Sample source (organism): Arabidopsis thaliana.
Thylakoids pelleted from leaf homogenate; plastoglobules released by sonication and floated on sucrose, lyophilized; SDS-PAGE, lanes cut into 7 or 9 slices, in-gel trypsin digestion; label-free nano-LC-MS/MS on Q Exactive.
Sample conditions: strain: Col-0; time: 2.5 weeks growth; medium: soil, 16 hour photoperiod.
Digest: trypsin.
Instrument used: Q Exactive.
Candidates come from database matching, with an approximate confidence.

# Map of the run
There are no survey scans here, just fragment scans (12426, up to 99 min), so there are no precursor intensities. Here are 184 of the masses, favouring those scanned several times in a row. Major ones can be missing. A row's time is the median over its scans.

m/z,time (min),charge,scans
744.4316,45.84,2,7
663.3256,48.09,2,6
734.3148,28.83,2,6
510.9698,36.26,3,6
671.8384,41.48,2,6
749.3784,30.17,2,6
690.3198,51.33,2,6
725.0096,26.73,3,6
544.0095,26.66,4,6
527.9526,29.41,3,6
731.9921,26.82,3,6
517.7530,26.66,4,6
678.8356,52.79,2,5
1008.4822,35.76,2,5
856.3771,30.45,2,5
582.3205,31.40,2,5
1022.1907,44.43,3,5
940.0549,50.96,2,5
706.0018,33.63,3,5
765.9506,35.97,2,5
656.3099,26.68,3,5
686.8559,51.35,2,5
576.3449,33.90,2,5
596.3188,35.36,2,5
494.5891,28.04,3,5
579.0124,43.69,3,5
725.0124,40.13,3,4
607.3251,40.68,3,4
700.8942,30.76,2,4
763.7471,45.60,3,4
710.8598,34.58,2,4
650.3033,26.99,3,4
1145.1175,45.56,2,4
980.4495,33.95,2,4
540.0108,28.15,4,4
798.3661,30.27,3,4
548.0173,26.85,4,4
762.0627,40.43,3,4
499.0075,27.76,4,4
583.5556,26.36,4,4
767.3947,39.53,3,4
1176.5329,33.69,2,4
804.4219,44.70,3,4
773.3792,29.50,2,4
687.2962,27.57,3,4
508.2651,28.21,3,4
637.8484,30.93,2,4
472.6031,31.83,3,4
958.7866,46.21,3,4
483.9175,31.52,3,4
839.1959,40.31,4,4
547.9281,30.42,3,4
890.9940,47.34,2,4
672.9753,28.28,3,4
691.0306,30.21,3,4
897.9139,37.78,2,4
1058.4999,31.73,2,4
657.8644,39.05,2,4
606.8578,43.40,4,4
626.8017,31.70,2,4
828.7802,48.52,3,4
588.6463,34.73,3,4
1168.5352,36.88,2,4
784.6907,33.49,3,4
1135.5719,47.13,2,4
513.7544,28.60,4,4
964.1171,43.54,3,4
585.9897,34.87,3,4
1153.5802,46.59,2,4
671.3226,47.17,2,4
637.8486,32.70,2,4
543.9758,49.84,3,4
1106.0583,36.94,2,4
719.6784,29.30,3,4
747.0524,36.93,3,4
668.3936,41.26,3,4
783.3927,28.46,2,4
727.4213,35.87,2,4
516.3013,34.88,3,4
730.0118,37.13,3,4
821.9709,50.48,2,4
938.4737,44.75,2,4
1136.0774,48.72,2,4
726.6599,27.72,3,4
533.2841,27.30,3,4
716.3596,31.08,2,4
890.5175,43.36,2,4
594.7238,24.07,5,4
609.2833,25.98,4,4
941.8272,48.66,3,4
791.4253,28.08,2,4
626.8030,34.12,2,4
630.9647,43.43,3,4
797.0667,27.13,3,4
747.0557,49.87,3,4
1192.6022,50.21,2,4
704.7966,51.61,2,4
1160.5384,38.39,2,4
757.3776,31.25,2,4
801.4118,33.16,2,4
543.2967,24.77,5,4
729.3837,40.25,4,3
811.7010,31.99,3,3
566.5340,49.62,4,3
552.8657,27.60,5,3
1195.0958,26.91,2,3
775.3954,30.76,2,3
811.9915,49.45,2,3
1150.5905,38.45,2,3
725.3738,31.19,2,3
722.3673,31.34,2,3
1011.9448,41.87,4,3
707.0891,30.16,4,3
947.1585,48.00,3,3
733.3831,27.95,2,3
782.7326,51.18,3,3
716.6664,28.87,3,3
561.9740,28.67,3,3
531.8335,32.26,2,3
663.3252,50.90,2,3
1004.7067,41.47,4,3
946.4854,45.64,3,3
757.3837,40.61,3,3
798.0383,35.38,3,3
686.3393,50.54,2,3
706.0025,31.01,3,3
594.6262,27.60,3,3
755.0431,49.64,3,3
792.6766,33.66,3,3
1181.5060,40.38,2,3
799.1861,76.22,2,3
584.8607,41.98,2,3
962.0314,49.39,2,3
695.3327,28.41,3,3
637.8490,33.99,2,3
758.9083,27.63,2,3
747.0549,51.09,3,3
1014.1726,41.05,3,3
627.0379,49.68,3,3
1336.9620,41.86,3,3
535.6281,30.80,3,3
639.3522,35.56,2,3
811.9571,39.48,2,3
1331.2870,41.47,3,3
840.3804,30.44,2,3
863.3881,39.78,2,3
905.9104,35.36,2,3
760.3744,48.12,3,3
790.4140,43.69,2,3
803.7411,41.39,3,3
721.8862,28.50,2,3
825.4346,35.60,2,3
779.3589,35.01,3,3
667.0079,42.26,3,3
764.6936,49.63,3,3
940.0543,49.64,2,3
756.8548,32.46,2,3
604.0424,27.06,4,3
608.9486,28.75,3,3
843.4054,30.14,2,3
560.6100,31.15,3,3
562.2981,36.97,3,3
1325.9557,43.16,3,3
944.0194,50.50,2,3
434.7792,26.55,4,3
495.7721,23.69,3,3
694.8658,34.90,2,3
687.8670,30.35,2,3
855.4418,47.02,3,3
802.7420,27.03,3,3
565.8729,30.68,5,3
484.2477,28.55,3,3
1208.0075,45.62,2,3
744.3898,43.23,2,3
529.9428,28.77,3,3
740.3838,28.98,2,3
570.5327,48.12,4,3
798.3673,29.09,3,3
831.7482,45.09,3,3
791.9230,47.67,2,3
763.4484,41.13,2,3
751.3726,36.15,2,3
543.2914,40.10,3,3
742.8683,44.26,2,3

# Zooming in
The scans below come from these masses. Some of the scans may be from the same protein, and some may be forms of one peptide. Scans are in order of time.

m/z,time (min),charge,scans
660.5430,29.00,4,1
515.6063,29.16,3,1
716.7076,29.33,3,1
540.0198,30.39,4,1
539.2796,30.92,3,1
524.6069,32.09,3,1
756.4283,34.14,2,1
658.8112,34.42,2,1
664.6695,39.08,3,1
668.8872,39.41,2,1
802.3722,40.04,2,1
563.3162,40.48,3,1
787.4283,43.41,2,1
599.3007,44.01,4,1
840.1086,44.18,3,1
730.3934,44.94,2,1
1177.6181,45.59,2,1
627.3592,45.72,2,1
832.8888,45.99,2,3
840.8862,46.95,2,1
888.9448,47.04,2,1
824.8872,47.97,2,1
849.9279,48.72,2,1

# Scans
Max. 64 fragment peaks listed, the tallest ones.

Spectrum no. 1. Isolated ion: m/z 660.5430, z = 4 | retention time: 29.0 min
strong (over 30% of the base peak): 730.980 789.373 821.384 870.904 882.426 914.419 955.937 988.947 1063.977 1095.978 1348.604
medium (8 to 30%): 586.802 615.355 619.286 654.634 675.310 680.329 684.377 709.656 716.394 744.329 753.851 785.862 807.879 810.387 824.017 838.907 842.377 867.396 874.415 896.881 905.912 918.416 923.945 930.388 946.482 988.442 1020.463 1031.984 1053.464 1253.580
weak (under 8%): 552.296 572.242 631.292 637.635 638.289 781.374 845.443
Candidates:
#1 GLDYSEM(ox)SVAYRPSHADATYDM(ox)K, 90%
Protein: Chorismate synthase, chloroplastic (EMB1144, P57720)
Marked peaks: 572.242 (y4), 680.329 (y6-CH4SO), 730.980 (y19+++), 744.329 (y6), 753.851 (y13-CH4SO++), 785.862 (y13++), 789.373 (y14-CH4SO++), 821.384 (y14++), 838.907 (y15-CH4SO++), 870.904 (y15++), 882.426 (y16-CH4SO++), 905.912 (y16-NH3++), 914.419 (y16++), 930.388 (y8), 1063.977 (y19-CH4SO++), 1095.978 (y19++)

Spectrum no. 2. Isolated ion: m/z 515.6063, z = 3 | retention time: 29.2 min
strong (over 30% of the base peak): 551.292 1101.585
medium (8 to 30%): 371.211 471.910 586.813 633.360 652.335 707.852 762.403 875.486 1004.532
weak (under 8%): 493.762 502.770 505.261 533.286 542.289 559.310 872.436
Candidates:
#1 LQMAPELEKETGAK, 99%
Protein: Formate dehydrogenase, chloroplastic/mitochondrial (FDH1, Q9S7E4)
Marked peaks: 493.762 (y9-H2O++), 502.770 (y9++), 505.261 (y5), 542.289 (y10-H2O++), 551.292 (y10++), 586.813 (y11++), 633.360 (y6), 652.335 (y12++), 707.852 (y13-NH3++), 762.403 (y7), 875.486 (y8), 1004.532 (y9), 1101.585 (y10)

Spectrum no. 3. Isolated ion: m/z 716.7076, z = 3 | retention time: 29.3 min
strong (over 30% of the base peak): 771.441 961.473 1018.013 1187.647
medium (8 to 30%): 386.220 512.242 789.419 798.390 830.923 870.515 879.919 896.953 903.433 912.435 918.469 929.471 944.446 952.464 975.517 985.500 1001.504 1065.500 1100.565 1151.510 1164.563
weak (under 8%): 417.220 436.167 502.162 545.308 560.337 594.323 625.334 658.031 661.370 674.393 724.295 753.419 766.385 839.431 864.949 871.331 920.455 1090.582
Candidates:
#1 ILEDQM(ox)SKPGYVPNTAQIK, 99%
Protein: Tyrosine--tRNA ligase, chloroplastic/mitochondrial (EMB2768, Q9M876)
Marked peaks: 386.220 (y7++), 560.337 (y5), 594.323 (y11++), 625.334 (int(PNTAQI)), 674.393 (y6), 753.419 (y7-H2O), 766.385 (y14-H2O++), 771.441 (y7), 830.923 (y15-NH3++), 839.431 (y15++), 864.949 (y16-CH4SO++), 870.515 (y8), 896.953 (y16++), 944.446 (b8-NH3), 952.464 (y17-H2O++), 961.473 (b8), 1001.504 (b18++), 1018.013 (y18++), 1090.582 (y10), 1187.647 (y11)

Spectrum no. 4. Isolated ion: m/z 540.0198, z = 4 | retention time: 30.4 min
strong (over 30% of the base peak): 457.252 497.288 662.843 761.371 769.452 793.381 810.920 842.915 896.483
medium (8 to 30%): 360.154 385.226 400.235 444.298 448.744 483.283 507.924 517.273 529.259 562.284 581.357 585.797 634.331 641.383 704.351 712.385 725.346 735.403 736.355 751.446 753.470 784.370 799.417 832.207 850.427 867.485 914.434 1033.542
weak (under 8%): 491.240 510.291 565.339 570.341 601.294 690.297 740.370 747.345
Candidates:
#1 DLMIVNM(ox)GPHHPSMHGVLR, 99%
Protein: NAD(P)H-quinone oxidoreductase subunit H, chloroplastic (ndhH, P56753)
Marked peaks: 360.154 (b3), 444.298 (y4), 448.744 (y8++), 491.240 (y13+++), 517.273 (y9++), 529.259 (y14+++), 562.284 (y15+++), 581.357 (y5), 585.797 (y10++), 634.331 (y11++), 662.843 (y12++), 712.385 (y6), 736.355 (y13++), 784.370 (y14-H2O++), 793.381 (y14++), 799.417 (y7), 810.920 (y15-CH4SO++), 842.915 (y15++), 896.483 (y8), 1033.542 (y9)

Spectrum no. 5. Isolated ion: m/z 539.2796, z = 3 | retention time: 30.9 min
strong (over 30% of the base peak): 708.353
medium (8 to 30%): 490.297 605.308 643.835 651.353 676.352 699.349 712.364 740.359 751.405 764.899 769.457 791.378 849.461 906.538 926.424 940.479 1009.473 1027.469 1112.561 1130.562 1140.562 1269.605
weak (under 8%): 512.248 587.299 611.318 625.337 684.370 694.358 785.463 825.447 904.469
Candidates:
#1 SLERPELDADTLEK, 99%
Protein: Tyrosine--tRNA ligase, chloroplastic/mitochondrial (EMB2768, Q9M876)
Marked peaks: 512.248 (int(ERPE)), 587.299 (y5-H2O), 605.308 (y5), 643.835 (y11++), 676.352 (y6), 684.370 (a6), 694.358 (b6-H2O), 699.349 (y12-H2O++), 708.353 (y12++), 712.364 (b6), 764.899 (y13++), 791.378 (y7), 825.447 (b7), 904.469 (y8), 940.479 (b8), 1112.561 (y10-H2O), 1130.562 (y10)

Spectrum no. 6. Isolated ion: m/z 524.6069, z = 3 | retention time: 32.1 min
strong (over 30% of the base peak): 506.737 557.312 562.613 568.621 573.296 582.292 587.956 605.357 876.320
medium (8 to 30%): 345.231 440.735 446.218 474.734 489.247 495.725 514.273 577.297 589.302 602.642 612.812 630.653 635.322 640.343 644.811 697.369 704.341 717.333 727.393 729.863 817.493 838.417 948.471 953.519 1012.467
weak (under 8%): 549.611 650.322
Candidates:
#1 IGILYGGGHM(ox)PDLGR, 90%
Protein: Aspartate aminotransferase (AT9943_LOCUS19581, A0A7G2FAU0)
Marked peaks: 345.231 (y3), 506.737 (y10++), 557.312 (y5), 612.812 (y12-CH4SO++), 640.343 (y6-CH4SO), 644.811 (y12++), 704.341 (y6), 729.863 (y14++), 948.471 (y10-CH4SO), 1012.467 (y10)

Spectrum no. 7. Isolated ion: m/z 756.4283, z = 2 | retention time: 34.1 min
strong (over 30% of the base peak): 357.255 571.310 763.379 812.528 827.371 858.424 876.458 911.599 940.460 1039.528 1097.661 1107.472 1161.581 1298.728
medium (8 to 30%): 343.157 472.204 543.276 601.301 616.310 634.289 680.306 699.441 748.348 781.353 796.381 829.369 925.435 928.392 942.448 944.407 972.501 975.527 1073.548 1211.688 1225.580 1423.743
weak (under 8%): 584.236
Candidates:
#1 VNSNGEVLQTIPLK, 99%
Protein: Protein STRICTOSIDINE SYNTHASE-LIKE 12 (SSL12, P94111)
Marked peaks: 357.255 (y3), 584.236 (b6-NH3), 699.441 (y6), 796.381 (b8-NH3), 812.528 (y7), 911.599 (y8), 1097.661 (y10), 1211.688 (y11), 1298.728 (y12)

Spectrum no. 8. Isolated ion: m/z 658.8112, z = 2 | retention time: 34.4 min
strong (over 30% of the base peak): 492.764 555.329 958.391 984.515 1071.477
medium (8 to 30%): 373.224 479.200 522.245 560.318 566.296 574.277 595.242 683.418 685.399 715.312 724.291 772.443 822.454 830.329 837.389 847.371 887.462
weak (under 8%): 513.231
Candidates:
#1 SFEDVHDQIQV, 90%
Protein: hypothetical protein (AT9943_LOCUS13278, A0A7G2EVQ0)
Marked peaks: 715.312 (b6), 830.329 (b7), 958.391 (b8), 1071.477 (b9)

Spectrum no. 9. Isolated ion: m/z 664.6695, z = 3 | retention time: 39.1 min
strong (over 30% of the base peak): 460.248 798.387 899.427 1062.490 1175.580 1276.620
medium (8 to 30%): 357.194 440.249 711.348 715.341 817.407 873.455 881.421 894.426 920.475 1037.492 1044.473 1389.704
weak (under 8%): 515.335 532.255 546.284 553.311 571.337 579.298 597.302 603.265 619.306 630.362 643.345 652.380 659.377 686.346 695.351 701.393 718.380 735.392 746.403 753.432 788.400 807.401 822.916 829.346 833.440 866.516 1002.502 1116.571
Candidates:
#1 VM(ox)LGWLTIYTSNHPESK, 99%
Protein: Phospholipase A1-IIdelta (At2g42690, Q9SJI7)
Marked peaks: 357.194 (int(LGW)), 460.248 (y4), 579.298 (y5-H2O), 597.302 (y5), 686.346 (y12-H2O++), 695.351 (y12++), 711.348 (y6), 753.432 (b7-CH4SO), 788.400 (y13++), 798.387 (y7), 866.516 (b8-CH4SO), 873.455 (y15++), 881.421 (y8-H2O), 899.427 (y8), 1044.473 (y9-H2O), 1062.490 (y9), 1175.580 (y10), 1276.620 (y11), 1389.704 (y12)

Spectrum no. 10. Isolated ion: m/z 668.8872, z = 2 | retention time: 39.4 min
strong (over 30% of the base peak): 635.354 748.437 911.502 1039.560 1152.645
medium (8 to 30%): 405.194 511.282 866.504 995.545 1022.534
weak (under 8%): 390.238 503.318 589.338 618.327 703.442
Candidates:
#1 AIIQYLPYVTR, 99%
Protein: NAD(P)H-quinone oxidoreductase subunit H, chloroplastic (ndhH, P56753)
Marked peaks: 511.282 (y8-H2O++), 589.338 (b5), 618.327 (y5-NH3), 635.354 (y5), 748.437 (y6), 911.502 (y7), 1022.534 (y8-NH3), 1039.560 (y8), 1152.645 (y9)
Another precursor seems to contribute: GLGLEYTVISVGK/2 at m/z 668.38, with 390.238 (y4), 503.318 (y5), 703.442 (y7), 866.504 (y8), 995.545 (y9)

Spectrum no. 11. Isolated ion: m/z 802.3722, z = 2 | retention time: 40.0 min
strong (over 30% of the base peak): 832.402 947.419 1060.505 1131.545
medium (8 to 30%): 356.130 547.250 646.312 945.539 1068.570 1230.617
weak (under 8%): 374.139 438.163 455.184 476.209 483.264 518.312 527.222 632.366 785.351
Candidates:
#1 DNGSVALDWVAGEDR, 99%
Protein: hypothetical protein (AT9943_LOCUS13278, A0A7G2EVQ0)
Marked peaks: 455.184 (b5-H2O), 476.209 (y4), 547.250 (y5), 646.312 (y6), 832.402 (y7), 947.419 (y8), 1060.505 (y9), 1131.545 (y10), 1230.617 (y11)

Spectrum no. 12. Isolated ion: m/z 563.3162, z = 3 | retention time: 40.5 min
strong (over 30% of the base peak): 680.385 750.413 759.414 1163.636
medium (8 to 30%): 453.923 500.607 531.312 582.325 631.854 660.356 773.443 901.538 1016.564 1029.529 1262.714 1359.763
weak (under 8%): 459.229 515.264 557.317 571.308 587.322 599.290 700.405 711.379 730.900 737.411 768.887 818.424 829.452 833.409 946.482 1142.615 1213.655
Candidates:
#1 GLGTPVFDKLEAELAK, 99%
Protein: Chorismate synthase, chloroplastic (EMB1144, P57720)
Marked peaks: 459.229 (int(PVFD)), 531.312 (y5), 557.317 (p-H2O+++), 582.325 (y10++), 587.322 (int(PVFDK)), 631.854 (y11++), 660.356 (y6), 680.385 (y12++), 700.405 (int(PVFDKL)), 730.900 (y13++), 750.413 (y14-H2O++), 759.414 (y14++), 773.443 (y7), 901.538 (y8), 1016.564 (y9), 1163.636 (y10), 1262.714 (y11), 1359.763 (y12)

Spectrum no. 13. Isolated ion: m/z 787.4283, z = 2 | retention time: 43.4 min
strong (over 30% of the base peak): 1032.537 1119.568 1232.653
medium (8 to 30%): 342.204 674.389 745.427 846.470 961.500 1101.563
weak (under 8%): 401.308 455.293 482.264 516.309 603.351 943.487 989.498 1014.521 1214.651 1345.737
Candidates:
#1 DLILSADTAASDLIR, 99%
Protein: Dolichyl-diphosphooligosaccharide--protein glycosyltransferase 48 kDa subunit (OST48, Q944K2)
Marked peaks: 342.204 (b3), 455.293 (b4), 603.351 (y5), 674.389 (y6), 745.427 (y7), 846.470 (y8), 943.487 (y9-H2O), 961.500 (y9), 1014.521 (y10-H2O), 1032.537 (y10), 1101.563 (y11-H2O), 1119.568 (y11), 1214.651 (y12-H2O), 1232.653 (y12), 1345.737 (y13)

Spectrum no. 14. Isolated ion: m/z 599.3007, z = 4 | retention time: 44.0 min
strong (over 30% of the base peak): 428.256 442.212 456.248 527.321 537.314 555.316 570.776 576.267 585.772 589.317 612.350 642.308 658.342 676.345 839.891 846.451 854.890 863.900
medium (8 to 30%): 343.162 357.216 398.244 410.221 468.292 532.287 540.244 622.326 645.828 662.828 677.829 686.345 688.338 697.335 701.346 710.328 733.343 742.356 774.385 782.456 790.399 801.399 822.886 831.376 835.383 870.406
Candidates: unassigned

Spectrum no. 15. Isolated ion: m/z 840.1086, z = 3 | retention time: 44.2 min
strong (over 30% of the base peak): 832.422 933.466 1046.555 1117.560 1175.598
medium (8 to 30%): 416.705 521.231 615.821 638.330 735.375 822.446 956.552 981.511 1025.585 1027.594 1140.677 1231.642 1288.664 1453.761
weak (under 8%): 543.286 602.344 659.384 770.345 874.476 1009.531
Candidates:
#1 GKEM(ox)LSLVENLLEITPTISSGDR, 90%
Protein: 7-hydroxymethyl chlorophyll a reductase, chloroplastic (HCAR, Q8GS60)
Marked peaks: 416.705 (y8++), 521.231 (y5), 615.821 (b11++), 735.375 (y7), 832.422 (y8), 874.476 (b8), 933.466 (y9), 1046.555 (y10), 1117.560 (b10), 1175.598 (y11), 1288.664 (y12)

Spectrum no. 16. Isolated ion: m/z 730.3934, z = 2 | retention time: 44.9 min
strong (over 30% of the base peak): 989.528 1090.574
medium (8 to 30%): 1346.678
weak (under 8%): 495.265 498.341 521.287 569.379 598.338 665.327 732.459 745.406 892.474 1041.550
Candidates:
#1 IGAQTPFFYIFR, 99%
Protein: NAD(P)H-quinone oxidoreductase subunit H, chloroplastic (ndhH, P56753)
Marked peaks: 495.265 (y7++), 598.338 (y4), 665.327 (y11-NH3++), 745.406 (y5), 892.474 (y6), 989.528 (y7), 1090.574 (y8), 1346.678 (y11)

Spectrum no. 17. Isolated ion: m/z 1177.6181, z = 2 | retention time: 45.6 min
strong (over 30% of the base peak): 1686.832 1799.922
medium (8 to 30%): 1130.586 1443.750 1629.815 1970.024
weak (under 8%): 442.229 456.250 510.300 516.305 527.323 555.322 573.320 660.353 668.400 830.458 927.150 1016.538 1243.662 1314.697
Candidates:
#1 VEGVGIIGGEEAINWGLSGPMLR, 99%
Protein: NAD(P)H-quinone oxidoreductase subunit H, chloroplastic (ndhH, P56753)
Marked peaks: 442.229 (b5), 516.305 (y4), 527.323 (a6), 555.322 (b6), 573.320 (y5), 660.353 (y6), 668.400 (b7), 830.458 (y8), 1016.538 (y9), 1130.586 (y10), 1243.662 (y11), 1314.697 (y12), 1443.750 (y13), 1629.815 (y15), 1686.832 (y16), 1799.922 (y17), 1970.024 (y19)

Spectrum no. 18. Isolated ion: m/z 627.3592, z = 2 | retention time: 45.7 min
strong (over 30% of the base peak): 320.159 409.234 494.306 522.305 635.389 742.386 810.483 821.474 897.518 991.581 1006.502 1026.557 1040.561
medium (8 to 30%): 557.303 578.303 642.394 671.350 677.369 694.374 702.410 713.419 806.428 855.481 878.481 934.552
Candidates:
#1 IASHLLWLGPF, 99%
Protein: NAD(P)H-quinone oxidoreductase subunit H, chloroplastic (ndhH, P56753)
Marked peaks: 320.159 (y3), 494.306 (a5), 522.305 (b5), 635.389 (b6), 821.474 (b7), 934.552 (b8), 991.581 (b9)

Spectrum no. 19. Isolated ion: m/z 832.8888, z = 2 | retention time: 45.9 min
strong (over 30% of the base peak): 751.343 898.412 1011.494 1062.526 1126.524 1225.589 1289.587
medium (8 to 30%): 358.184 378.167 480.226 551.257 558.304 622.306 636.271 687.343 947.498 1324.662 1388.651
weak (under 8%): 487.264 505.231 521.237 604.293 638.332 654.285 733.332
Candidates:
#1 EFVYDLFEAATGM(ox)R, 99%
Protein: NAD(P)H-quinone oxidoreductase subunit H, chloroplastic (ndhH, P56753)
Marked peaks: 378.167 (int(VYD)), 480.226 (y4), 487.264 (y5-CH4SO), 505.231 (int(DLFE)), 521.237 (b4-H2O), 551.257 (y5), 558.304 (y6-CH4SO), 604.293 (y6-H2O), 622.306 (y6), 636.271 (b5-H2O), 654.285 (b5), 687.343 (y7-CH4SO), 733.332 (y7-H2O), 751.343 (y7), 898.412 (y8), 947.498 (y9-CH4SO), 1011.494 (y9), 1062.526 (y10-CH4SO), 1126.524 (y10), 1225.589 (y11-CH4SO), 1289.587 (y11), 1324.662 (y12-CH4SO), 1388.651 (y12)

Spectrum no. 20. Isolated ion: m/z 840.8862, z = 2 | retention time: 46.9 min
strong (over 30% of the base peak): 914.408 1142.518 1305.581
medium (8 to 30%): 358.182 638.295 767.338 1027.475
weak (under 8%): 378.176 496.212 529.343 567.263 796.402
Against scan 19, this peptide measures about 15.99 Da heavier. Moved by the same mass: scan 19's y5 to 567.263, y6 to 638.295, y7 to 767.338, y8 to 914.408, y10 to 1142.518.
Candidates:
#1 EFVYDLFEAATGM(diox)R, 85%
#2 none of these, 15%
Protein: NAD(P)H-quinone oxidoreductase subunit H, chloroplastic (ndhH, P56753)
Marked peaks: 567.263 (y5), 638.295 (y6), 767.338 (y7), 914.408 (y8), 1142.518 (y10), 1305.581 (y11)

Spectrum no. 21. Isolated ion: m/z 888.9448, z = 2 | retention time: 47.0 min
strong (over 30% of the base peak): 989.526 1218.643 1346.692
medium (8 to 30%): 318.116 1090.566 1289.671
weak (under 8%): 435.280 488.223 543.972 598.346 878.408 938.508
Relative to scan 16, the neutral mass is about 317.10 Da heavier. The peaks in common include scan 16's y4, y7, y8 and y11.
Candidates:
#1 MADIGAQTPFFYIFR, 99%
Protein: NAD(P)H-quinone oxidoreductase subunit H, chloroplastic (ndhH, P56753)
Marked peaks: 318.116 (b3), 435.280 (y3), 488.223 (b5), 598.346 (y4), 989.526 (y7), 1090.566 (y8), 1218.643 (y9), 1289.671 (y10), 1346.692 (y11)

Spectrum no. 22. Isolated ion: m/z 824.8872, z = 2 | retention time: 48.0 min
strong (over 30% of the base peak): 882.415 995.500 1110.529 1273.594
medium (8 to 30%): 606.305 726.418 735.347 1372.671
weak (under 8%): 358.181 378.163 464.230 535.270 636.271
Relative to scan 19, the neutral mass is about 16.00 Da lighter. Moved by the same mass: scan 19's y4 to 464.230, y6 to 606.305, y7 to 735.347, y8 to 882.415, y9 to 995.500.
Candidates:
#1 EFVYDLFEAATGMR, 99%
Protein: NAD(P)H-quinone oxidoreductase subunit H, chloroplastic (ndhH, P56753)
Marked peaks: 358.181 (b3-H2O), 464.230 (y4), 535.270 (y5), 606.305 (y6), 636.271 (b5-H2O), 735.347 (y7), 882.415 (y8), 995.500 (y9), 1110.529 (y10), 1273.594 (y11), 1372.671 (y12)

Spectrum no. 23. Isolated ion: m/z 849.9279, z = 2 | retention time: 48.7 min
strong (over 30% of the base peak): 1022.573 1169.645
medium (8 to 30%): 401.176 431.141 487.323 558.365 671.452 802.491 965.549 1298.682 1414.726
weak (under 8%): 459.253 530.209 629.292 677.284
Candidates:
#1 VGEDEFGYMLANILK, 98%
Protein: Probable fructokinase-6, chloroplastic (At1g66430, Q9C524)
Marked peaks: 431.141 (int(GEDE)), 487.323 (y4), 530.209 (b5), 558.365 (y5), 671.452 (y6), 677.284 (b6), 802.491 (y7), 965.549 (y8), 1022.573 (y9), 1169.645 (y10), 1298.682 (y11)

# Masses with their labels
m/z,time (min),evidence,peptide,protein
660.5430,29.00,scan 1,GLDYSEM(ox)SVAYRPSHADATYDM(ox)K,EMB1144
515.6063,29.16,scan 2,LQMAPELEKETGAK,FDH1
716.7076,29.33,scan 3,ILEDQM(ox)SKPGYVPNTAQIK,EMB2768
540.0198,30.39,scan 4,DLMIVNM(ox)GPHHPSMHGVLR,ndhH
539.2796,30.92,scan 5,SLERPELDADTLEK,EMB2768
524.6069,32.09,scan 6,IGILYGGGHM(ox)PDLGR,Aspartate aminotransferase (A0A7G2FAU0)
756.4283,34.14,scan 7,VNSNGEVLQTIPLK,SSL12
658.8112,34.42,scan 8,SFEDVHDQIQV,hypothetical protein (A0A7G2EVQ0)
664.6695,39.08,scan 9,VM(ox)LGWLTIYTSNHPESK,At2g42690
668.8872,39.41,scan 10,AIIQYLPYVTR,ndhH
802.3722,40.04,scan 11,DNGSVALDWVAGEDR,hypothetical protein (A0A7G2EVQ0)
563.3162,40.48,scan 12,GLGTPVFDKLEAELAK,EMB1144
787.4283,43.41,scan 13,DLILSADTAASDLIR,OST48
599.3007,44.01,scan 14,unknown,-
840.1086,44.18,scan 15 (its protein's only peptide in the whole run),GKEM(ox)LSLVENLLEITPTISSGDR,HCAR (rests on one peptide)
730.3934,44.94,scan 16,IGAQTPFFYIFR,ndhH
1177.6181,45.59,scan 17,VEGVGIIGGEEAINWGLSGPMLR,ndhH
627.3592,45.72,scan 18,IASHLLWLGPF,ndhH
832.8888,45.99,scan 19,EFVYDLFEAATGM(ox)R,ndhH
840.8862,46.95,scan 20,EFVYDLFEAATGM(diox)R,ndhH
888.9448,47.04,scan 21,MADIGAQTPFFYIFR,ndhH
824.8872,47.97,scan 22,EFVYDLFEAATGMR,ndhH
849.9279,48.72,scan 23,VGEDEFGYMLANILK,At1g66430

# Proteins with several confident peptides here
- Scans 1 and 12: 2 peptides of Chorismate synthase, chloroplastic (EMB1144, P57720). These scans cover residues 141-163 and 273-288 of its 436 residues.
- Scans 3 and 5: 2 peptides of Tyrosine--tRNA ligase, chloroplastic/mitochondrial (EMB2768, Q9M876). These scans cover residues 167-180 and 368-386 of its 511 residues.
- Scans 4, 10, 16, 17, 18, 19, 20, 21 and 22: 7 peptides of NAD(P)H-quinone oxidoreductase subunit H, chloroplastic (ndhH, P56753). These scans cover residues 9-27, 59-69, 111-136, 139-152 and 203-225 of its 393 residues.
- Scans 8 and 11: 2 peptides of hypothetical protein (AT9943_LOCUS13278, A0A7G2EVQ0). These scans cover residues 232-246 and 511-521 of its 521 residues.